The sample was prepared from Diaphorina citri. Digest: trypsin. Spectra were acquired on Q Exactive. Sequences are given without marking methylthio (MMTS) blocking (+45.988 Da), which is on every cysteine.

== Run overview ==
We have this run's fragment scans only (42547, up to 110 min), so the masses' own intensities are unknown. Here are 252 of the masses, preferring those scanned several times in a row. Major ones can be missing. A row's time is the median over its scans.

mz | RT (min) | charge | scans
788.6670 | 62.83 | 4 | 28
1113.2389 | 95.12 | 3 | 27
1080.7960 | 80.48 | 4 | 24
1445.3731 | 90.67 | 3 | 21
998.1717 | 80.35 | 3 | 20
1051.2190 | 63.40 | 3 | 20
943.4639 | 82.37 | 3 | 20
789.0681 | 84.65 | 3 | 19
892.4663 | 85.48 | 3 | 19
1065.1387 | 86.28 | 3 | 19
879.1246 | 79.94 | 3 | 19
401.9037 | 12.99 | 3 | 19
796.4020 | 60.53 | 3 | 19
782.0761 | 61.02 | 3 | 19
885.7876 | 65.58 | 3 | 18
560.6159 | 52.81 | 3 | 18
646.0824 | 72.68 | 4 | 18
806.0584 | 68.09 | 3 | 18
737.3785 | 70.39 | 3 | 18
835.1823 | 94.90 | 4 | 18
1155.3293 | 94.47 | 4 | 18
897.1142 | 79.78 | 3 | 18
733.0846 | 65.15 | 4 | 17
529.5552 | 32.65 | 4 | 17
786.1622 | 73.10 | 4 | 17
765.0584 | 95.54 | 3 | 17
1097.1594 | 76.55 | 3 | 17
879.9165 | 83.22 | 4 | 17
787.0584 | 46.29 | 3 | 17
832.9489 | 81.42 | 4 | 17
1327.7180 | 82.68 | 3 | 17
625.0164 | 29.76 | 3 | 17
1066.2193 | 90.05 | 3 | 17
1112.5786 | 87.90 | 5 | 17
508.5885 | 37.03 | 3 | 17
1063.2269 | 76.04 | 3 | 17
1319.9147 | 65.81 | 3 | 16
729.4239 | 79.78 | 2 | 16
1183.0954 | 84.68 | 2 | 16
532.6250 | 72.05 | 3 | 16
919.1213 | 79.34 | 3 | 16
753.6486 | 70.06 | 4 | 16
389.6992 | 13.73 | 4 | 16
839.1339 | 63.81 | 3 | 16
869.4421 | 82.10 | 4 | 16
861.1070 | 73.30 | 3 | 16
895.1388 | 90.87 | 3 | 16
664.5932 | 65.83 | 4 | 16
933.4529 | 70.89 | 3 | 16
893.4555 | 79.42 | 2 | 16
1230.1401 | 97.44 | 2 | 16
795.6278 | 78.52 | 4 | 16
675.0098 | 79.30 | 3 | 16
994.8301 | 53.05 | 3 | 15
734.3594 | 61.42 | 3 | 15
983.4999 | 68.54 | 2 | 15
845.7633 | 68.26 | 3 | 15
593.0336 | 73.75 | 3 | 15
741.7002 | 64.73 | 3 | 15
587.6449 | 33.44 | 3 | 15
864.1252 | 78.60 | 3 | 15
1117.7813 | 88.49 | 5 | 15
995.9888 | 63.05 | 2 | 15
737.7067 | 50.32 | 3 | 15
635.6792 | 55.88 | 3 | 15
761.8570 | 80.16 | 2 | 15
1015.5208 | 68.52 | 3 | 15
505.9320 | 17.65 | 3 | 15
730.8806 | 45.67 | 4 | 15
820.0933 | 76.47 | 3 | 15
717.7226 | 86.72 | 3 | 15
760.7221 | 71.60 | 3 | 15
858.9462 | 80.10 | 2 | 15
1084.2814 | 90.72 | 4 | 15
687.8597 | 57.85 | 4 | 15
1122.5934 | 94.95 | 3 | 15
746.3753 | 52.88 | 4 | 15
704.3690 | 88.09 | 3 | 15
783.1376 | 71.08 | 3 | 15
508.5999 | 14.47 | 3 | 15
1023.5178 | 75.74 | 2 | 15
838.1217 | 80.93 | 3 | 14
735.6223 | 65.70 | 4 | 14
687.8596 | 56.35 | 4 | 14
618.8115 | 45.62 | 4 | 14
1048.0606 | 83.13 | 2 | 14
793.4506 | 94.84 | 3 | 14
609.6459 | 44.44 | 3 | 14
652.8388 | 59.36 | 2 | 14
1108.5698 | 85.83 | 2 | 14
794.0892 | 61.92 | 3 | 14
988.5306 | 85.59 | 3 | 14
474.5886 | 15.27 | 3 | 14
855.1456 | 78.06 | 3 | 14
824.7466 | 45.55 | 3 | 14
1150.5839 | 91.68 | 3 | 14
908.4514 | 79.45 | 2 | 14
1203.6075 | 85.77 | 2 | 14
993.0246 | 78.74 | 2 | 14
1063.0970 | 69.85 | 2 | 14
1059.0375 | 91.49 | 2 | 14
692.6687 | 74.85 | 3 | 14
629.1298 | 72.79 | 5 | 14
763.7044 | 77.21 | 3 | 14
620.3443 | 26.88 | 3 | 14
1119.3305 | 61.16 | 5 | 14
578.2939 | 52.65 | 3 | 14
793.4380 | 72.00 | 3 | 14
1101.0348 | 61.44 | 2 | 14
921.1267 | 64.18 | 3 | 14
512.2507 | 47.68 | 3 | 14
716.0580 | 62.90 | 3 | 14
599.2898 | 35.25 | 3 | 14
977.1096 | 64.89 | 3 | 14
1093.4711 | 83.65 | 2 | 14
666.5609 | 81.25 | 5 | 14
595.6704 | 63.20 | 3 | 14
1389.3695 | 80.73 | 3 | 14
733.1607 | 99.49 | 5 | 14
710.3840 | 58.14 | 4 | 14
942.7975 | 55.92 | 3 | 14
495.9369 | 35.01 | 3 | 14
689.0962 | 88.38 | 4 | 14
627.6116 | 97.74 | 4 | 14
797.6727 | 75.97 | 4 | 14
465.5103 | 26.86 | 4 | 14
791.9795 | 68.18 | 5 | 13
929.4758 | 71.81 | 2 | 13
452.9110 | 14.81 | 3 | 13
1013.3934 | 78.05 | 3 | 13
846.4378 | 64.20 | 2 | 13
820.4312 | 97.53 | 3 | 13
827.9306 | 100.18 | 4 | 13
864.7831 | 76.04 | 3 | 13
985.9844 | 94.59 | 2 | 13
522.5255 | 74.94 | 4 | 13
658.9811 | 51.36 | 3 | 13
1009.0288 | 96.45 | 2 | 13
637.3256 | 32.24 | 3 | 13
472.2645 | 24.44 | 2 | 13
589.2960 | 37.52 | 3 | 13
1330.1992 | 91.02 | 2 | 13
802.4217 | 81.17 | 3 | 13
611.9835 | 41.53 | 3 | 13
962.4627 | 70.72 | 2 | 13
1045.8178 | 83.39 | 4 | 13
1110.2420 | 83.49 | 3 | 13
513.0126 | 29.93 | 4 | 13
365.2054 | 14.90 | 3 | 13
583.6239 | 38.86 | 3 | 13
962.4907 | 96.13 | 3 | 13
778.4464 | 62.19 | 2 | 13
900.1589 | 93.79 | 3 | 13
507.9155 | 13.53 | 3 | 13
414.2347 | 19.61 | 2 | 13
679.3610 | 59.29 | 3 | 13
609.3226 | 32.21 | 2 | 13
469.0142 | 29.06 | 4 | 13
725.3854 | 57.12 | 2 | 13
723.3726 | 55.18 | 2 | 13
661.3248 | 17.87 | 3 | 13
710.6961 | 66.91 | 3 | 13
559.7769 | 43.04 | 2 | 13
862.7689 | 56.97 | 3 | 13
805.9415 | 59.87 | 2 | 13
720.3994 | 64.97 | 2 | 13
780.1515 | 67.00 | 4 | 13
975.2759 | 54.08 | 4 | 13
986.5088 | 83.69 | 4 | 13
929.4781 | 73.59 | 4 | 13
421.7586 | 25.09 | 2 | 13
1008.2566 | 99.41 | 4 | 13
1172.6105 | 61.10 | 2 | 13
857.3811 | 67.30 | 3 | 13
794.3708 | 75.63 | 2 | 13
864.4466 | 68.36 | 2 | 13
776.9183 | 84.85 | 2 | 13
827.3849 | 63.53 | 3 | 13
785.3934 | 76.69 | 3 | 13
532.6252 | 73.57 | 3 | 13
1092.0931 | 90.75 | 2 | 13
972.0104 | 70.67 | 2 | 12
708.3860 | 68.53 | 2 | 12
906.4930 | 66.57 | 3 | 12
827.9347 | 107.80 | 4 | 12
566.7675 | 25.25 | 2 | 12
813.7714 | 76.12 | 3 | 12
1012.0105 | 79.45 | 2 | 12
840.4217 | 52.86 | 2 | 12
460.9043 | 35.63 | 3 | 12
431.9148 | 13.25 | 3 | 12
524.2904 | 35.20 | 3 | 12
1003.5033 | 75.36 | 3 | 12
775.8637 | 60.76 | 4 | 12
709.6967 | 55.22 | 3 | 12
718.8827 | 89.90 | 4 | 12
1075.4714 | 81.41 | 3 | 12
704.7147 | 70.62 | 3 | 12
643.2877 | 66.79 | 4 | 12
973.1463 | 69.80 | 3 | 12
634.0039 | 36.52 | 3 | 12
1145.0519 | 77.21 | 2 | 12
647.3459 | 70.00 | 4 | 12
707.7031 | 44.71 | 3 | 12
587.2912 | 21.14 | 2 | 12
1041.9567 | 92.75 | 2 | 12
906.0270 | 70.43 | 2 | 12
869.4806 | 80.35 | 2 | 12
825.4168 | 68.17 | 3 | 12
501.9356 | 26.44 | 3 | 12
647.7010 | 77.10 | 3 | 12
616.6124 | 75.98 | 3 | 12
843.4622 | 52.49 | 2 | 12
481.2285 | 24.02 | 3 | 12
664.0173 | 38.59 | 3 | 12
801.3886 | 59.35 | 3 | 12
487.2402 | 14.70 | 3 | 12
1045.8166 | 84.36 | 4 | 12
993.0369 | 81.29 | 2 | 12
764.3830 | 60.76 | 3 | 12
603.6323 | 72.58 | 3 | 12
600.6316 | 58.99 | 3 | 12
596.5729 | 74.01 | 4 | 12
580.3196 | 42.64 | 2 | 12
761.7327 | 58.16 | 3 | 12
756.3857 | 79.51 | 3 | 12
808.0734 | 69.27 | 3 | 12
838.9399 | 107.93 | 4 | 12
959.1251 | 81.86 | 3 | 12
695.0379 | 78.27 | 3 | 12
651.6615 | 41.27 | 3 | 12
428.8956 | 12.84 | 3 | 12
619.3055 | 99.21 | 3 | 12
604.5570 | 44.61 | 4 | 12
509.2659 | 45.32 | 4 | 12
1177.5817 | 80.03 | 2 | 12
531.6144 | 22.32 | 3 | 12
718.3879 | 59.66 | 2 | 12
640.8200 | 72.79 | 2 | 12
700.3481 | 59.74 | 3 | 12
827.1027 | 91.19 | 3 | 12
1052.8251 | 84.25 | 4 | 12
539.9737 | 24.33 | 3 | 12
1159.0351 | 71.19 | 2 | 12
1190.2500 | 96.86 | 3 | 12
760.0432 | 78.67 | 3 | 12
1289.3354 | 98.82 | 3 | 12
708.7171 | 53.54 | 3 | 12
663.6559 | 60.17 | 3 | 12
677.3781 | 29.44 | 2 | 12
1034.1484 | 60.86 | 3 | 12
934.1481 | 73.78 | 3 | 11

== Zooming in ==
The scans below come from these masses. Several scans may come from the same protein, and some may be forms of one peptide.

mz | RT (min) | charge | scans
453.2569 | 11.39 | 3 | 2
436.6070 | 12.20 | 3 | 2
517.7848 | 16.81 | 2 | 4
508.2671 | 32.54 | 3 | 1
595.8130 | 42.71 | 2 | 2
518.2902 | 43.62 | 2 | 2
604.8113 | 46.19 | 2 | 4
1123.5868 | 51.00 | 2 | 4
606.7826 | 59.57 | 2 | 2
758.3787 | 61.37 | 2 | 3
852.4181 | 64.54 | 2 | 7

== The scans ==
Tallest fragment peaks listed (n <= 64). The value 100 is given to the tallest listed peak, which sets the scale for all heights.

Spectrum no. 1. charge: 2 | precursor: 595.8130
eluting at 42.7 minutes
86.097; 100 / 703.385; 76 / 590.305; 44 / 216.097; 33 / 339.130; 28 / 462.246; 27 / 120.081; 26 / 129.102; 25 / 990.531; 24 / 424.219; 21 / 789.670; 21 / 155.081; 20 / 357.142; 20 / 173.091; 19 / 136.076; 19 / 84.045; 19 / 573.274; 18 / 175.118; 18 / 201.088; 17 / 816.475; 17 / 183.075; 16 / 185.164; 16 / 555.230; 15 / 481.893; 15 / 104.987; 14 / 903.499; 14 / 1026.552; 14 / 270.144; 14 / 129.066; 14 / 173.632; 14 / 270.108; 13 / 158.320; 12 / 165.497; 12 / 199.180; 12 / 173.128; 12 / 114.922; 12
Best hit: EASSILQTWR (high)
Fragment matches: [(86.097, "imm(L/I)"), (703.385, "y5"), (590.305, "y4"), (462.246, "y3"), (990.531, "y8"), (357.142, "b4-H2O"), (173.091, "a2"), (84.045, "imm(E-H2O)"), (573.274, "y4-NH3"), (175.118, "y1"), (201.088, "b2"), (816.475, "y6"), (183.075, "b2-H2O"), (903.499, "y7"), (270.108, "b3-H2O")]

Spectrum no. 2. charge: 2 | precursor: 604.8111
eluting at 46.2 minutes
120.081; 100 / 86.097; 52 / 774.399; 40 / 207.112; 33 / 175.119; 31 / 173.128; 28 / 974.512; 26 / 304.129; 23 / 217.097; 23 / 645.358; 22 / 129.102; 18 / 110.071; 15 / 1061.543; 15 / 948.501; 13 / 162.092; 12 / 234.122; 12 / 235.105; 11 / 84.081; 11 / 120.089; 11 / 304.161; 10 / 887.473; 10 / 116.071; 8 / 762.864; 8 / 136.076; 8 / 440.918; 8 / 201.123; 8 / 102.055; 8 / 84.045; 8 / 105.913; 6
Best hit: FSSIEEVIER (high)
Fragment matches: [(120.081, "imm(F)"), (86.097, "imm(L/I)"), (774.399, "y6"), (207.112, "a2"), (175.119, "y1"), (173.128, "internal SI-CO"), (974.512, "y8"), (304.129, "b3-H2O"), (217.097, "b2-H2O"), (645.358, "y5"), (1061.543, "y9"), (235.105, "b2"), (304.161, "y2"), (887.473, "y7"), (201.123, "internal SI"), (102.055, "imm(E)"), (84.045, "imm(E-H2O)")]

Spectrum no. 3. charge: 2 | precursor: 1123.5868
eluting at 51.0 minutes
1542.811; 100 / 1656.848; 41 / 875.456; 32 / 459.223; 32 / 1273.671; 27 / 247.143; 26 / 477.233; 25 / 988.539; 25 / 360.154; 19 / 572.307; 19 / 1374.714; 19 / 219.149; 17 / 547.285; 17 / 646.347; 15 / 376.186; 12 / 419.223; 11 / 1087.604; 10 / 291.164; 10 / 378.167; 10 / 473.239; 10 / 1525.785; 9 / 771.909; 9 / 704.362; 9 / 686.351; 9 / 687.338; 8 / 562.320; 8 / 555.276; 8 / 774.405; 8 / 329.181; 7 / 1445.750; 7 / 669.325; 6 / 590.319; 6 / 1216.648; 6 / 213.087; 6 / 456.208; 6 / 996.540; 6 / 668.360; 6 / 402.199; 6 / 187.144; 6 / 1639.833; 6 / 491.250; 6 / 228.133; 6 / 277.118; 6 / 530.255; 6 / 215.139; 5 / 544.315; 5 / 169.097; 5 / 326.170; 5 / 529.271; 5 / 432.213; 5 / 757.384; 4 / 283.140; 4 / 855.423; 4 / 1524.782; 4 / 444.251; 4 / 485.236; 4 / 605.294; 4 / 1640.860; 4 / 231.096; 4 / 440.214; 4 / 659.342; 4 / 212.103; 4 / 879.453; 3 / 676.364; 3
Best hit: VFETINPATGEVITQVQQGSK (high)
Fragment matches: [(1542.811, "y15"), (1656.848, "y16"), (875.456, "y8"), (459.223, "b4-H2O"), (1273.671, "y12"), (247.143, "b2"), (477.233, "b4"), (988.539, "y9"), (360.154, "internal FET-H2O"), (572.307, "b5-H2O"), (1374.714, "y13"), (219.149, "a2"), (547.285, "y5"), (646.347, "y6"), (376.186, "b3"), (419.223, "y4"), (1087.604, "y10"), (291.164, "y3"), (378.167, "internal FET"), (1525.785, "y15-NH3"), (771.909, "y15 2+"), (704.362, "b6"), (686.351, "b6-H2O"), (687.338, "b6-NH3"), (562.320, "a5"), (555.276, "internal PATGEV"), (774.405, "y7"), (329.181, "internal TIN"), (1445.750, "y14"), (590.319, "b5"), (1216.648, "y11"), (213.087, "internal ET-H2O"), (456.208, "internal PATGE"), (402.199, "y4-NH3"), (187.144, "internal TI-CO"), (1639.833, "y16-NH3"), (491.250, "internal FETI"), (228.133, "internal IN"), (277.118, "internal FE"), (530.255, "y5-NH3"), (215.139, "internal TI"), (544.315, "y10 2+"), (169.097, "internal PA"), (529.271, "y5-H2O"), (757.384, "y7-NH3"), (283.140, "internal NPA"), (855.423, "b8-NH3"), (1524.782, "y15-H2O"), (231.096, "internal ET"), (212.103, "internal NP"), (676.364, "a6")]

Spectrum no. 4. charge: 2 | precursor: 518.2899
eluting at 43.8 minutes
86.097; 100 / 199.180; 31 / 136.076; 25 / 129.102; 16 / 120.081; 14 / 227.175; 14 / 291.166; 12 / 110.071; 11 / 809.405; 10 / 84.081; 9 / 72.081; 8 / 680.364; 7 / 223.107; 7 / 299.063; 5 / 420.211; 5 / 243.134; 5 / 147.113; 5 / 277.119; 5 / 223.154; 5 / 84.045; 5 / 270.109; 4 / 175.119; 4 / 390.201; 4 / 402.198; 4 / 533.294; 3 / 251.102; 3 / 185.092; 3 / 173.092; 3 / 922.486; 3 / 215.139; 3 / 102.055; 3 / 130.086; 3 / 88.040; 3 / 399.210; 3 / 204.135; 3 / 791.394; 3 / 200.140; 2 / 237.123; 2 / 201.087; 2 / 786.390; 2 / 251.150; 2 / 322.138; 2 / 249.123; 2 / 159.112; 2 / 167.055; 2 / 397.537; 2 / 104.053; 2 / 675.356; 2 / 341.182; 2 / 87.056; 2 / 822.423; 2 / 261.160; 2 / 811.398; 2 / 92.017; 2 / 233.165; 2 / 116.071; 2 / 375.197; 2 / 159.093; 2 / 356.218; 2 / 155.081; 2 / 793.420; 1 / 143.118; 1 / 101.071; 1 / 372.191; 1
Best hit: ILEFIESGK (high)
Fragment matches: [(86.097, "imm(L/I)"), (199.180, "a2"), (129.102, "y1-H2O"), (120.081, "imm(F)"), (227.175, "b2"), (291.166, "y3"), (809.405, "y7"), (84.081, "imm(K-NH3)"), (680.364, "y6"), (420.211, "y4"), (243.134, "internal LE"), (147.113, "y1"), (277.119, "internal EF"), (84.045, "imm(E-H2O)"), (390.201, "internal LEF"), (402.198, "y4-H2O"), (533.294, "y5"), (922.486, "y8"), (215.139, "internal LE-CO"), (102.055, "imm(E)"), (130.086, "y1-NH3"), (204.135, "y2"), (791.394, "y7-H2O"), (249.123, "internal EF-CO"), (261.160, "internal FI"), (233.165, "internal FI-CO"), (356.218, "b3"), (372.191, "internal LEF-H2O")]

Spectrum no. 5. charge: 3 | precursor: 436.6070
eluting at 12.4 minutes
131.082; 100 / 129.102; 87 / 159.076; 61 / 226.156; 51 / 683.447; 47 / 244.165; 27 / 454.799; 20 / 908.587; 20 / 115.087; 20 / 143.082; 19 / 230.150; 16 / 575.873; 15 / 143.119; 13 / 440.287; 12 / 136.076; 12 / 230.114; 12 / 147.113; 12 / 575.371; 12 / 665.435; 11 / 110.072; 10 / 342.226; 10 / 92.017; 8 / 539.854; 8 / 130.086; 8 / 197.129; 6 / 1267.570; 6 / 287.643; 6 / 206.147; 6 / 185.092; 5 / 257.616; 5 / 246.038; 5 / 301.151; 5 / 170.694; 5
Best hit: SAAAVPKPITKPK (high)
Fragment matches: [(131.082, "a2"), (129.102, "y1-H2O"), (159.076, "b2"), (226.156, "y2-H2O"), (683.447, "y6"), (244.165, "y2"), (454.799, "y8 2+"), (908.587, "y8"), (115.087, "internal AA-CO"), (143.082, "internal AA"), (230.150, "internal TK"), (575.873, "y11 2+ 13C"), (440.287, "internal KPIT"), (230.114, "b3"), (147.113, "y1"), (575.371, "y11 2+"), (665.435, "y6-H2O"), (342.226, "y6 2+"), (539.854, "y10 2+"), (130.086, "y1-NH3"), (197.129, "internal VP"), (301.151, "b4")]

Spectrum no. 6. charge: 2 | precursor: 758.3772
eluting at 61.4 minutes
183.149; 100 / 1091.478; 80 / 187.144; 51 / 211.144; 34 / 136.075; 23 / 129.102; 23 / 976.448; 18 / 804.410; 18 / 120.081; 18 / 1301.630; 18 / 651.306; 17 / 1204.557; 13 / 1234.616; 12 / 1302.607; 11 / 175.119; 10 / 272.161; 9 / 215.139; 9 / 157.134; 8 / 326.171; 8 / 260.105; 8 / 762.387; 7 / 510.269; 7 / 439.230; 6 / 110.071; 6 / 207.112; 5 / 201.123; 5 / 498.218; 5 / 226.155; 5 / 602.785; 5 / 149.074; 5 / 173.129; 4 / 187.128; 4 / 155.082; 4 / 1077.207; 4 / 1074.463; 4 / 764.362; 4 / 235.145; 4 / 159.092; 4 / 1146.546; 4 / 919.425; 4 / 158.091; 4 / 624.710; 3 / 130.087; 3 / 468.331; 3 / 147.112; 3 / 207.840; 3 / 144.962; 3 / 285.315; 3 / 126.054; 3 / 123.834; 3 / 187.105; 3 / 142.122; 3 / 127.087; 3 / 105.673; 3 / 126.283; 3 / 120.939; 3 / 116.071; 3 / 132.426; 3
Best hit: TIPIN[Deamidated]GDFFAYTR (high)
Fragment matches: [(183.149, "internal IP-CO"), (1091.478, "y9"), (187.144, "a2"), (211.144, "internal IP"), (136.075, "imm(Y)"), (976.448, "y8"), (804.410, "y6"), (120.081, "imm(F)"), (1301.630, "y11"), (651.306, "y11 2+"), (1204.557, "y10"), (175.119, "y1"), (215.139, "b2"), (326.171, "internal PIN[Deamidated]"), (510.269, "y4"), (439.230, "y3"), (498.218, "internal PIN[Deamidated]GD"), (602.785, "y10 2+"), (1074.463, "y9-NH3"), (919.425, "y7"), (158.091, "y1-NH3")]

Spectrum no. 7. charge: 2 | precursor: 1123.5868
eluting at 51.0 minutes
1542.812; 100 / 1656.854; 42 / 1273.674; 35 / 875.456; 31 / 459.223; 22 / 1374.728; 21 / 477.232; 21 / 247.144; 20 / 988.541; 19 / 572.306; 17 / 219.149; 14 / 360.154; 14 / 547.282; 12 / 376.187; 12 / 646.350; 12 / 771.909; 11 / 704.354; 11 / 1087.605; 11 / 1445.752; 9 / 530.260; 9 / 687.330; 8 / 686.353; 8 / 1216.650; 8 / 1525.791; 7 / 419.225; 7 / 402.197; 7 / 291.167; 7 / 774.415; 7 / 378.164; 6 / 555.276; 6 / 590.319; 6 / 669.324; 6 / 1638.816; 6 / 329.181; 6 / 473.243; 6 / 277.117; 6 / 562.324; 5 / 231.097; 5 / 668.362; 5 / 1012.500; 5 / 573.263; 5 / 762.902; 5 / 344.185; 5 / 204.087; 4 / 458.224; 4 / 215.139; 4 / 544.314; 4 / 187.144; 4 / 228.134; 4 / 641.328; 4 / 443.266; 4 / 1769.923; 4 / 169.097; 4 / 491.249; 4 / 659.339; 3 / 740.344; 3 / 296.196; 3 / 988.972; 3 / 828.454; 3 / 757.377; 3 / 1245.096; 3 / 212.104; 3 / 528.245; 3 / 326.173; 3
The same precursor as scan 3 and at about the same time. The peaks in common include scan 3's y10 2+, y11, y12, y13, y14, y15, y15 2+ and y16.
Best hit: VFETINPATGEVITQVQQGSK (high)
Fragment matches: [(1542.812, "y15"), (1656.854, "y16"), (1273.674, "y12"), (875.456, "y8"), (459.223, "b4-H2O"), (1374.728, "y13"), (477.232, "b4"), (247.144, "b2"), (988.541, "y9"), (572.306, "b5-H2O"), (219.149, "a2"), (360.154, "internal FET-H2O"), (547.282, "y5"), (376.187, "b3"), (646.350, "y6"), (771.909, "y15 2+"), (704.354, "b6"), (1087.605, "y10"), (1445.752, "y14"), (530.260, "y5-NH3"), (687.330, "b6-NH3"), (686.353, "b6-H2O"), (1216.650, "y11"), (1525.791, "y15-NH3"), (419.225, "y4"), (402.197, "y4-NH3"), (291.167, "y3"), (774.415, "y7"), (378.164, "internal FET"), (555.276, "internal PATGEV"), (590.319, "b5"), (329.181, "internal TIN"), (277.117, "internal FE"), (562.324, "a5"), (231.097, "internal ET"), (1012.500, "b10-H2O"), (762.902, "y15-H2O 2+"), (458.224, "internal ETIN"), (215.139, "internal TI"), (544.314, "y10 2+"), (187.144, "internal TI-CO"), (228.134, "internal IN"), (1769.923, "y17"), (169.097, "internal PA"), (491.249, "internal FETI"), (757.377, "y7-NH3"), (212.104, "internal NP")]

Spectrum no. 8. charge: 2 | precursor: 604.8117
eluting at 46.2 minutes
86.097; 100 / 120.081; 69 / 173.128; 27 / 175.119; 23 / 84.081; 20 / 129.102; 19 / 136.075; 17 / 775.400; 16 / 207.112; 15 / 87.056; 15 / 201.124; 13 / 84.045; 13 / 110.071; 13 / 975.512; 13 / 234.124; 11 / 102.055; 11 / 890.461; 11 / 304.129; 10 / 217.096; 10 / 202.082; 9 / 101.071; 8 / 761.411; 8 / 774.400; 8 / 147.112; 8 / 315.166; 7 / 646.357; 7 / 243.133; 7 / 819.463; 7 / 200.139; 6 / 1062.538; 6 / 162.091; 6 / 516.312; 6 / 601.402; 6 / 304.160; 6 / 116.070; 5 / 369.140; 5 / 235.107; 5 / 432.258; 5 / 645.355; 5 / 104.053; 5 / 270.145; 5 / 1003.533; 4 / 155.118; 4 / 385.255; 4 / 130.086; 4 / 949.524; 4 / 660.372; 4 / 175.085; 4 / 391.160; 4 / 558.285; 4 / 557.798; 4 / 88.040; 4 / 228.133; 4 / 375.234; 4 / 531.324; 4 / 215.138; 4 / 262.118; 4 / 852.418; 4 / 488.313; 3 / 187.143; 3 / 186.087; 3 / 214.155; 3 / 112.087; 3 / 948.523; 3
Same precursor as scan 2 and at about the same time. The peaks in common include that scan's b2, y1, y2, y5 and y6.
Best hit: FSSIEEVIER (high)
Fragment matches: [(86.097, "imm(L/I)"), (120.081, "imm(F)"), (175.119, "y1"), (207.112, "a2"), (84.045, "imm(E-H2O)"), (102.055, "imm(E)"), (304.129, "b3-H2O"), (217.096, "b2-H2O"), (774.400, "y6"), (516.312, "y4"), (304.160, "y2"), (235.107, "b2"), (645.355, "y5"), (112.087, "imm(R-NH3)")]

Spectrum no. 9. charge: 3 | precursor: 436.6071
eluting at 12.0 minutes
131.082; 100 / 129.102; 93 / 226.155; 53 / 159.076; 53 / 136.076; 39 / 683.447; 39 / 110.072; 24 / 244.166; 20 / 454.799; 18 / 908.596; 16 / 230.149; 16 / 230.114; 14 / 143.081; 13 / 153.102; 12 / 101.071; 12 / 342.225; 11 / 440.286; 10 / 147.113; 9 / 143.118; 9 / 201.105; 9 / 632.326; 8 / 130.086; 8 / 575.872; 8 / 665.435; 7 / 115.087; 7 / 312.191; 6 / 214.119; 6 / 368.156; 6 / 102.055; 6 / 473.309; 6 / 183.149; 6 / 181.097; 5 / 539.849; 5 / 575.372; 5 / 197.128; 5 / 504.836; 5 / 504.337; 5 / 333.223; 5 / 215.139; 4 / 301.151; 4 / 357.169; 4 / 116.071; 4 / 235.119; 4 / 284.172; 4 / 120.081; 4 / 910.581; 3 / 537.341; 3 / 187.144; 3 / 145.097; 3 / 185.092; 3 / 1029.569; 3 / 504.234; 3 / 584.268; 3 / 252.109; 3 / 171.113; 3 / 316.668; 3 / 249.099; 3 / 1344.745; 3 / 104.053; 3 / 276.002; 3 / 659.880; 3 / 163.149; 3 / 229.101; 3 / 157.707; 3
Same precursor as scan 5 and at about the same time. The peaks in common include scan 5's y1, y2, y6, y6 2+, y8, y8 2+, y10 2+ and y11 2+.
Best hit: SAAAVPKPITKPK (high)
Fragment matches: [(131.082, "a2"), (129.102, "y1-H2O"), (226.155, "y2-H2O"), (159.076, "b2"), (683.447, "y6"), (244.166, "y2"), (454.799, "y8 2+"), (908.596, "y8"), (230.149, "internal TK"), (230.114, "b3"), (143.081, "internal AA"), (342.225, "y6 2+"), (440.286, "internal KPIT"), (147.113, "y1"), (143.118, "internal AV-CO"), (130.086, "y1-NH3"), (665.435, "y6-H2O"), (115.087, "internal AA-CO"), (312.191, "internal PIT"), (214.119, "internal AAA"), (473.309, "y4"), (539.849, "y10 2+"), (575.372, "y11 2+"), (197.128, "internal VP"), (504.836, "y9 2+ 13C"), (504.337, "y9 2+"), (333.223, "y6-H2O 2+"), (215.139, "internal IT"), (301.151, "b4"), (537.341, "internal PKPIT"), (187.144, "internal IT-CO"), (171.113, "internal AV")]

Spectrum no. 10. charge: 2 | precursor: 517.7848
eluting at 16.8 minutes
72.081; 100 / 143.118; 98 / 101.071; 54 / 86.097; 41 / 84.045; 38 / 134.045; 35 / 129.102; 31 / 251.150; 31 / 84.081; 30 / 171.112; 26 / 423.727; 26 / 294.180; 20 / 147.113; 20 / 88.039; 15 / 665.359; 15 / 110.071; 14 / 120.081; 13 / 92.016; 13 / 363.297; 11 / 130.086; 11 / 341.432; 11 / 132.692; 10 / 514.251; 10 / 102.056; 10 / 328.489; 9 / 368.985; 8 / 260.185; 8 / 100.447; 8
Best hit: AVQAAQTAFK (fairly high)
Fragment matches: [(72.081, "imm(V)"), (143.118, "a2"), (101.071, "imm(Q)"), (84.045, "imm(Q-NH3)"), (129.102, "y1-H2O"), (84.081, "imm(K-NH3)"), (171.112, "b2"), (423.727, "y8-H2O 2+"), (294.180, "y2"), (147.113, "y1"), (665.359, "y6"), (120.081, "imm(F)"), (130.086, "y1-NH3")]

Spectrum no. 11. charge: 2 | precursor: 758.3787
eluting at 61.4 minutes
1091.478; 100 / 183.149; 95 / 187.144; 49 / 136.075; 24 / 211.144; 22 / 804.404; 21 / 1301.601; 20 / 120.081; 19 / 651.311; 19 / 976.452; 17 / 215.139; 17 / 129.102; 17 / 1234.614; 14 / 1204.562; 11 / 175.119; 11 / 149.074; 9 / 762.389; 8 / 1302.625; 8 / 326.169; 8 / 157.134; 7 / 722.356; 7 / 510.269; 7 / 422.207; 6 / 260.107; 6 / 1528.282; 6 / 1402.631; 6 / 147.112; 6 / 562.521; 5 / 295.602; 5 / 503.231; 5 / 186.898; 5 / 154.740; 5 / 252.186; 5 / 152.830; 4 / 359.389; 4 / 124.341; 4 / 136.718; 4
The same precursor as scan 6 and at about the same time. Recurring here: that scan's b2, y1, y4, y6, y8, y9, y10 and y11 2+.
Best hit: TIPIN[Deamidated]GDFFAYTR (high)
Fragment matches: [(1091.478, "y9"), (183.149, "internal IP-CO"), (187.144, "a2"), (136.075, "imm(Y)"), (211.144, "internal IP"), (804.404, "y6"), (120.081, "imm(F)"), (651.311, "y11 2+"), (976.452, "y8"), (215.139, "b2"), (1204.562, "y10"), (175.119, "y1"), (326.169, "internal PIN[Deamidated]"), (510.269, "y4"), (422.207, "y3-NH3")]

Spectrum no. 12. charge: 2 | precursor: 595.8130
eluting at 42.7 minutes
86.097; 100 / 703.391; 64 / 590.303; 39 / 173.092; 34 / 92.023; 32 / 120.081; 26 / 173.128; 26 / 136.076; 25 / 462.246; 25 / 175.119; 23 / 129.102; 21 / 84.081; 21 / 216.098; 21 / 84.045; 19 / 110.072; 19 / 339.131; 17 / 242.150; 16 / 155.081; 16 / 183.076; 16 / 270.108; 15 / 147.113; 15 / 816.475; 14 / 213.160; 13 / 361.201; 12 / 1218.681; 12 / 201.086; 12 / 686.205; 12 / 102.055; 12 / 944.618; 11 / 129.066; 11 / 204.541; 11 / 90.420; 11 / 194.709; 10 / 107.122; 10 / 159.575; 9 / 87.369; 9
Same precursor as scan 1 and at about the same time. Shared peaks include scan 1's b2, y1, y3, y4, y5 and y6.
Best hit: EASSILQTWR (high)
Fragment matches: [(86.097, "imm(L/I)"), (703.391, "y5"), (590.303, "y4"), (173.092, "a2"), (462.246, "y3"), (175.119, "y1"), (84.045, "imm(E-H2O)"), (242.150, "internal LQ"), (183.076, "b2-H2O"), (270.108, "b3-H2O"), (816.475, "y6"), (361.201, "y2"), (201.086, "b2"), (102.055, "a1")]

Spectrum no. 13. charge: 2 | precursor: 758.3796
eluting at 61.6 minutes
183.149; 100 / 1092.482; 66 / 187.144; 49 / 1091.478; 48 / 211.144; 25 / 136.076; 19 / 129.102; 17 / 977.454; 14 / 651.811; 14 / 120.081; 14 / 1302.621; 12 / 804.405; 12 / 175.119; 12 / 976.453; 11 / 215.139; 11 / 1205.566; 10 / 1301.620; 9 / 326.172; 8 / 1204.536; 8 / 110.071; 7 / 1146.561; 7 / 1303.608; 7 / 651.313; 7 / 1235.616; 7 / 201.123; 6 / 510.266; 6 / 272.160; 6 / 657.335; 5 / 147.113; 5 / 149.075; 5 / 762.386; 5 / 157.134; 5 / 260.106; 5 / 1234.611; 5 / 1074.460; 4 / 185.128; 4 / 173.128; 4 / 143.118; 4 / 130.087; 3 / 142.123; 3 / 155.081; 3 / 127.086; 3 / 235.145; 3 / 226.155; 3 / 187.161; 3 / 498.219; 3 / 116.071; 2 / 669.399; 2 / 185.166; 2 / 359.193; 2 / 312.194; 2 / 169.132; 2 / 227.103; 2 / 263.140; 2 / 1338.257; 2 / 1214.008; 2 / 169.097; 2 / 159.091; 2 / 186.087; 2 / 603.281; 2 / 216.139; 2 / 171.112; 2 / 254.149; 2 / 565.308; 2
The same precursor as scan 11 and at about the same time. Recurring here: that scan's b2, y1, y4, y6, y8, y9 and y11 2+.
Best hit: TIPIN[Deamidated]GDFFAYTR (medium)
Fragment matches: [(187.144, "a2"), (1091.478, "y9"), (136.076, "imm(Y)"), (120.081, "imm(F)"), (1302.621, "y11 13C"), (804.405, "y6"), (175.119, "y1"), (976.453, "y8"), (215.139, "b2"), (1301.620, "y11"), (326.172, "internal PIN[Deamidated]"), (651.313, "y11 2+"), (510.266, "y4"), (657.335, "y5"), (1074.460, "y9-NH3"), (498.219, "internal PIN[Deamidated]GD"), (312.194, "b3")]

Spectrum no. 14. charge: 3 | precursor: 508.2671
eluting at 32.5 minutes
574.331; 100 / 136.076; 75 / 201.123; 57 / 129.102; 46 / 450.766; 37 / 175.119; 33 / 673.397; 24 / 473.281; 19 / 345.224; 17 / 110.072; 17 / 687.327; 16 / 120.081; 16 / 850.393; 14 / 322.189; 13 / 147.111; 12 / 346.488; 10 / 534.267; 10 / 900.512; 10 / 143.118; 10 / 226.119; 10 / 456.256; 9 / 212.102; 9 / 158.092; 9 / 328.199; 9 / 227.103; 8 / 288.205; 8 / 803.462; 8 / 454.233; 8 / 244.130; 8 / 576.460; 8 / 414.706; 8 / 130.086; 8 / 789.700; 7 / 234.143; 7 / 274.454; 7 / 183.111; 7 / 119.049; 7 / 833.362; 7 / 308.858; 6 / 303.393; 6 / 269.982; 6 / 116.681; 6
Best hit: DLDKTNYVTQGLR (high)
Fragment matches: [(574.331, "y5"), (136.076, "imm(Y)"), (201.123, "a2"), (175.119, "y1"), (673.397, "y6"), (473.281, "y4"), (345.224, "y3"), (687.327, "b6"), (850.393, "b7"), (456.256, "y4-NH3"), (158.092, "y1-NH3"), (328.199, "y3-NH3"), (288.205, "y2"), (454.233, "b4-H2O"), (244.130, "internal DK"), (833.362, "b7-NH3")]

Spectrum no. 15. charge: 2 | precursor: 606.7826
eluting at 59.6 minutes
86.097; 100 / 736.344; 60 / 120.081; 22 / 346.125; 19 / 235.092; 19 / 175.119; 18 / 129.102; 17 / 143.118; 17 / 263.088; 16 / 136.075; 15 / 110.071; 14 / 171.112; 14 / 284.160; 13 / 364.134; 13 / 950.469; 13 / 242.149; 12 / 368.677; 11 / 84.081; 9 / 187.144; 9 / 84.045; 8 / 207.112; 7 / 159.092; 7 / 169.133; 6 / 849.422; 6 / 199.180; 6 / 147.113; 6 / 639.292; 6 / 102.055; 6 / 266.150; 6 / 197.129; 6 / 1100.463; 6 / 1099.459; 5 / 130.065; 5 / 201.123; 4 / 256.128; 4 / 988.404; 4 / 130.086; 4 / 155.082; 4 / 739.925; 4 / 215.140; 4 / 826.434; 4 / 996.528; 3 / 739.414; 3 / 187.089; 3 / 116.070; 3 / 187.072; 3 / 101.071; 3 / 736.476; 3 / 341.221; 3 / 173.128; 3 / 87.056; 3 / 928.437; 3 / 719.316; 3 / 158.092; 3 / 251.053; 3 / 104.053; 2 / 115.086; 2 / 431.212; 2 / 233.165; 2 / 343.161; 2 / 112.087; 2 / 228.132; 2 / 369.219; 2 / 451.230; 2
Best hit: ICTLPGMFER (high)
Fragment matches: [(86.097, "imm(L/I)"), (736.344, "y6"), (120.081, "imm(F)"), (346.125, "b3-H2O"), (235.092, "a2"), (175.119, "y1"), (263.088, "b2"), (364.134, "b3"), (950.469, "y8"), (368.677, "y6 2+"), (187.144, "internal TL-CO"), (84.045, "imm(E-H2O)"), (849.422, "y7"), (639.292, "y5"), (102.055, "imm(E)"), (197.129, "internal TL-H2O"), (1100.463, "y9 13C"), (1099.459, "y9"), (155.082, "internal PG"), (215.140, "internal TL"), (719.316, "y6-NH3"), (158.092, "y1-NH3"), (251.053, "internal CT"), (104.053, "imm(M)"), (112.087, "imm(R-NH3)"), (451.230, "y3")]

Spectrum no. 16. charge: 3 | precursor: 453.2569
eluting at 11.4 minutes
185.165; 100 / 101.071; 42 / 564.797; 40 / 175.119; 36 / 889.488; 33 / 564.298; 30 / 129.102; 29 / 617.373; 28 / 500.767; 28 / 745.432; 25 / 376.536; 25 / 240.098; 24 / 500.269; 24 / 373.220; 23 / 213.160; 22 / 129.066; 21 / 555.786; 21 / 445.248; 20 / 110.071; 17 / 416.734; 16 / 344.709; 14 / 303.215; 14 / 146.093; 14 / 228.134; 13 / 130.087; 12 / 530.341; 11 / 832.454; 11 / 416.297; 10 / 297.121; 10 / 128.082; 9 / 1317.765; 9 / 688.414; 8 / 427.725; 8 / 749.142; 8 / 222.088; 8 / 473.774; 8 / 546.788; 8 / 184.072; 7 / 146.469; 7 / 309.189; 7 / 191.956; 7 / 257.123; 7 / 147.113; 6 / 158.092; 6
Best hit: LVQQGSGASNLKR (high)
Fragment matches: [(185.165, "a2"), (101.071, "imm(Q)"), (564.797, "y11-NH3 2+"), (175.119, "y1"), (889.488, "y9"), (564.298, "y11-H2O 2+"), (617.373, "y5"), (500.767, "y10-NH3 2+"), (745.432, "y7"), (500.269, "y10-H2O 2+"), (373.220, "y7 2+"), (213.160, "b2"), (129.066, "internal GA"), (445.248, "y9 2+"), (416.734, "y8 2+"), (344.709, "y6 2+"), (303.215, "y2"), (228.134, "internal VQ"), (530.341, "y4"), (416.297, "y3"), (688.414, "y6"), (309.189, "y5 2+"), (257.123, "internal QQ"), (158.092, "y1-NH3")]

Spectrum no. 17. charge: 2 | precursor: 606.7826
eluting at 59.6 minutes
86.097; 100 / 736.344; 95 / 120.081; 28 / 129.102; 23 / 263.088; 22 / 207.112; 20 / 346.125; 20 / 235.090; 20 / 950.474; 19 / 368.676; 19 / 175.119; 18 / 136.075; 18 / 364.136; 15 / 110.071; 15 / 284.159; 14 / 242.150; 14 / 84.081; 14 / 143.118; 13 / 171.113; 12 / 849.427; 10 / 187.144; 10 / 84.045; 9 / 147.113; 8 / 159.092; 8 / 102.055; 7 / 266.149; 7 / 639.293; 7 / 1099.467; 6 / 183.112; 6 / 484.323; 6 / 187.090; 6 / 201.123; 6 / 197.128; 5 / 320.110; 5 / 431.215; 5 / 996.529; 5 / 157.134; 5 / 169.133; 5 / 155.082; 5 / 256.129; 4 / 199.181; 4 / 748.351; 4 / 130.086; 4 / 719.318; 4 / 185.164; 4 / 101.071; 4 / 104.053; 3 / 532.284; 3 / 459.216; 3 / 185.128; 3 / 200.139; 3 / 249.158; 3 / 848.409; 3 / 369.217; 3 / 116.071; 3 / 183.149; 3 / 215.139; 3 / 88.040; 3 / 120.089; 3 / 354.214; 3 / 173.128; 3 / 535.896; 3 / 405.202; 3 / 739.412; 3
The same precursor as scan 15 and at about the same time. Shared peaks include that scan's b3, y1, y5, y6, y6 2+, y7, y8 and y9.
Best hit: ICTLPGMFER (high)
Fragment matches: [(86.097, "imm(L/I)"), (736.344, "y6"), (120.081, "imm(F)"), (263.088, "b2"), (346.125, "b3-H2O"), (235.090, "a2"), (950.474, "y8"), (368.676, "y6 2+"), (175.119, "y1"), (364.136, "b3"), (849.427, "y7"), (187.144, "internal TL-CO"), (84.045, "imm(E-H2O)"), (102.055, "imm(E)"), (639.293, "y5"), (1099.467, "y9"), (197.128, "internal TL-H2O"), (155.082, "internal PG"), (719.318, "y6-NH3"), (104.053, "imm(M)"), (215.139, "internal TL")]

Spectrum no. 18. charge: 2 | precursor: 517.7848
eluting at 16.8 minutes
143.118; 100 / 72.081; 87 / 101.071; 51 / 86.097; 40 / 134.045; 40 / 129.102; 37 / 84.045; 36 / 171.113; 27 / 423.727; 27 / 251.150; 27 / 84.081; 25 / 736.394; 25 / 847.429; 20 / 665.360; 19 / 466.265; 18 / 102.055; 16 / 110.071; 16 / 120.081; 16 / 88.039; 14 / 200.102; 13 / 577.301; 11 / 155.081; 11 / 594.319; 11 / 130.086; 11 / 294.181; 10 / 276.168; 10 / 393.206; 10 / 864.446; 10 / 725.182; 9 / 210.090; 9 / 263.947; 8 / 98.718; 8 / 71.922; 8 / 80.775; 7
The same precursor as scan 10 and at about the same time. Recurring here: scan 10's b2, y2 and y6.
Best hit: AVQAAQTAFK (high)
Fragment matches: [(143.118, "a2"), (72.081, "imm(V)"), (101.071, "imm(Q)"), (129.102, "y1-H2O"), (84.045, "imm(Q-NH3)"), (171.113, "b2"), (423.727, "y8-H2O 2+"), (84.081, "imm(K-NH3)"), (736.394, "y7"), (847.429, "y8-NH3"), (665.360, "y6"), (466.265, "y4"), (120.081, "imm(F)"), (200.102, "internal QA"), (577.301, "y5-NH3"), (594.319, "y5"), (130.086, "y1-NH3"), (294.181, "y2"), (276.168, "y2-H2O")]

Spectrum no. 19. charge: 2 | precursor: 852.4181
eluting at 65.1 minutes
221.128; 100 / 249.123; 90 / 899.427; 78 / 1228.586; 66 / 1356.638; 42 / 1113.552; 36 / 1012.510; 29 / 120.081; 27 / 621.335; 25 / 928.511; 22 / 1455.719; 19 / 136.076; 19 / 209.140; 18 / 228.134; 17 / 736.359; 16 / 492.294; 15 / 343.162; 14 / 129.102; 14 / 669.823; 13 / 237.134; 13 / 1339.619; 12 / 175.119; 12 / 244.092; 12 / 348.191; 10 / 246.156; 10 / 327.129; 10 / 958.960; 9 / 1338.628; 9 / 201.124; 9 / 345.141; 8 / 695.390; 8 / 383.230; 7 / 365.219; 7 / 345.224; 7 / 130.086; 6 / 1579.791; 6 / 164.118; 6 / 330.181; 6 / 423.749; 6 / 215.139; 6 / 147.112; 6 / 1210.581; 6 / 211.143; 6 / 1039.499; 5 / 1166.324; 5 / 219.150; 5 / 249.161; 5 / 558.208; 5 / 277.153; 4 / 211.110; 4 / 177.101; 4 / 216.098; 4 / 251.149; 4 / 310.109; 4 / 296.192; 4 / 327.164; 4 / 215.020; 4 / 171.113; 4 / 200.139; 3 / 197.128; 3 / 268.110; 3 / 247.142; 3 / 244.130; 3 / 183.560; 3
Best hit: TFVQDTIYDEFVAR (high)
Fragment matches: [(221.128, "a2"), (249.123, "b2"), (899.427, "y7"), (1228.586, "y10"), (1356.638, "y11"), (1113.552, "y9"), (1012.510, "y8"), (120.081, "imm(F)"), (621.335, "y5"), (1455.719, "y12"), (136.076, "imm(Y)"), (228.134, "internal VQ"), (736.359, "y6"), (492.294, "y4"), (343.162, "internal VQD"), (669.823, "y11-H2O 2+"), (1339.619, "y11-NH3"), (175.119, "y1"), (244.092, "internal QD"), (348.191, "b3"), (246.156, "y2"), (327.129, "internal QDT-H2O"), (1338.628, "y11-H2O"), (345.141, "internal QDT"), (345.224, "y3"), (330.181, "b3-H2O"), (215.139, "internal TI"), (1210.581, "y10-H2O"), (219.150, "internal FV-CO"), (249.161, "internal IY-CO"), (277.153, "internal IY"), (216.098, "internal QD-CO"), (171.113, "internal VA"), (200.139, "internal VQ-CO"), (197.128, "internal TI-H2O"), (247.142, "internal FV")]

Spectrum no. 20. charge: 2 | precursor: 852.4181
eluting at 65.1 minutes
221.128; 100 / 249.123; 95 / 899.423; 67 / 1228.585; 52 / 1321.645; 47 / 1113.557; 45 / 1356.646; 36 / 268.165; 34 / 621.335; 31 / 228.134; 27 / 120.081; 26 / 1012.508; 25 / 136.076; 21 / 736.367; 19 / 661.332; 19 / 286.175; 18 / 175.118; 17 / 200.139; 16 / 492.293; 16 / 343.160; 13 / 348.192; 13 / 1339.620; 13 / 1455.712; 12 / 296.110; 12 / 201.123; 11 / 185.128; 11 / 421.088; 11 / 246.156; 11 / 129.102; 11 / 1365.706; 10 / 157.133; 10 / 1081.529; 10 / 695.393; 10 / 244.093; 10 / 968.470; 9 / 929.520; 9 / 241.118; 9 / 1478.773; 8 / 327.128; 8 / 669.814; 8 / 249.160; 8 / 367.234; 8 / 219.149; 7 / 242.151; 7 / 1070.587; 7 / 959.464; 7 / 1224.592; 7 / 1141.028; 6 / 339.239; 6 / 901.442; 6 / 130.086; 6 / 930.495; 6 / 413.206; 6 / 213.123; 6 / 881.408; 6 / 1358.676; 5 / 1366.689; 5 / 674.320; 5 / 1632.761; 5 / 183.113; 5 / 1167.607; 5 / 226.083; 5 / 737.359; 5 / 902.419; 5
The same precursor as scan 19 and at about the same time. Recurring here: scan 19's y5, y6, y7, y8, y9, y10, y11 and y12.
Best hit: TFVQDTIYDEFVAR (high)
Fragment matches: [(221.128, "a2"), (249.123, "b2"), (899.423, "y7"), (1228.585, "y10"), (1113.557, "y9"), (1356.646, "y11"), (621.335, "y5"), (228.134, "internal VQ"), (120.081, "imm(F)"), (1012.508, "y8"), (136.076, "imm(Y)"), (736.367, "y6"), (175.118, "y1"), (200.139, "internal VQ-CO"), (492.293, "y4"), (343.160, "internal VQD"), (348.192, "b3"), (1339.620, "y11-NH3"), (1455.712, "y12"), (246.156, "y2"), (244.093, "internal QD"), (968.470, "b8"), (669.814, "y11-H2O 2+"), (881.408, "y7-H2O"), (674.320, "b6-H2O")]

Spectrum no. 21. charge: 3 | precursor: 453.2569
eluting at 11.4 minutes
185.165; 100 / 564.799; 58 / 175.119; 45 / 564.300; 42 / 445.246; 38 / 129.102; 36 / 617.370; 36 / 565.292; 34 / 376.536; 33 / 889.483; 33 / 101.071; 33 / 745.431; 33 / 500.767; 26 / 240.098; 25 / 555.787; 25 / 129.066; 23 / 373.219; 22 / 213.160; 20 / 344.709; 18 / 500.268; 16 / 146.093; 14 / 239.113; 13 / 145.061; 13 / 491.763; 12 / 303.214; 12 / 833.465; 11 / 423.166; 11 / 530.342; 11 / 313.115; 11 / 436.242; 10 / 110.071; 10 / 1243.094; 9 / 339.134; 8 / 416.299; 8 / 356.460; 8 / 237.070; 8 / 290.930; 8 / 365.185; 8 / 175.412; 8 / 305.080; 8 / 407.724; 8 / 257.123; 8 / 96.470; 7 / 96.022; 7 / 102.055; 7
Same precursor as scan 16 and at about the same time. Recurring here: scan 16's y3, y4, y5, y6 2+, y7, y7 2+, y9 and y9 2+.
Best hit: LVQQGSGASNLKR (high)
Fragment matches: [(185.165, "a2"), (564.799, "y11-NH3 2+"), (175.119, "y1"), (564.300, "y11-H2O 2+"), (445.246, "y9 2+"), (617.370, "y5"), (889.483, "y9"), (101.071, "imm(Q)"), (745.431, "y7"), (500.767, "y10-NH3 2+"), (129.066, "internal GA"), (373.219, "y7 2+"), (213.160, "b2"), (344.709, "y6 2+"), (500.268, "y10-H2O 2+"), (145.061, "internal GS"), (303.214, "y2"), (530.342, "y4"), (436.242, "y9-H2O 2+"), (416.299, "y3"), (257.123, "internal QQ")]

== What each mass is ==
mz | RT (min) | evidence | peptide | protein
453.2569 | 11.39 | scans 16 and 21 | LVQQGSGASNLKR | Aldehyde dehydrogenase, mitochondrial (A0A1S4EGB1)
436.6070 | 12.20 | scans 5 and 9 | SAAAVPKPITKPK | Aldehyde dehydrogenase, mitochondrial (A0A1S4EGB1)
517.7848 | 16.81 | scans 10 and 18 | AVQAAQTAFK | Aldehyde dehydrogenase, mitochondrial (A0A1S4EGB1)
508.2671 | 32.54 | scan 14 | DLDKTNYVTQGLR | Aldehyde dehydrogenase, mitochondrial (A0A1S4EGB1)
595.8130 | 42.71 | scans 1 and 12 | EASSILQTWR | kynurenine--oxoglutarate transaminase (A0A3Q0J1R7)
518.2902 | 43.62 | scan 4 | ILEFIESGK | Aldehyde dehydrogenase, mitochondrial (A0A1S4EGB1)
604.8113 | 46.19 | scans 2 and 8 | FSSIEEVIER | Aldehyde dehydrogenase, mitochondrial (A0A1S4EGB1)
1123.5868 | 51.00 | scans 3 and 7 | VFETINPATGEVITQVQQGSK | Aldehyde dehydrogenase, mitochondrial (A0A1S4EGB1)
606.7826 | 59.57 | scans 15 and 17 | ICTLPGMFER | kynurenine--oxoglutarate transaminase (A0A3Q0J1R7)
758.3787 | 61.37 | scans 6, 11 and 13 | TIPIN[Deamidated]GDFFAYTR | Aldehyde dehydrogenase, mitochondrial (A0A1S4EGB1)
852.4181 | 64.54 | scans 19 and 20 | TFVQDTIYDEFVAR | Aldehyde dehydrogenase, mitochondrial (A0A1S4EGB1)

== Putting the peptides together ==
- Scans 1, 12, 15 and 17: 2 peptides of kynurenine--oxoglutarate transaminase (LOC103510911, A0A3Q0J1R7). These scans cover residues 190-199 and 479-488 of its 493 residues.
- Scans 2, 3, 4, 5, 6, 7, 8, 9, 10, 11, 14, 16, 18, 19, 20 and 21: 9 peptides of Aldehyde dehydrogenase, mitochondrial (LOC103513271, A0A1S4EGB1). These scans cover residues 21-33, 53-73, 79-88, 160-172, 268-280, 324-337, 369-377, 426-435 and 451-463 of its 468 residues. Scan 13 may belong here too.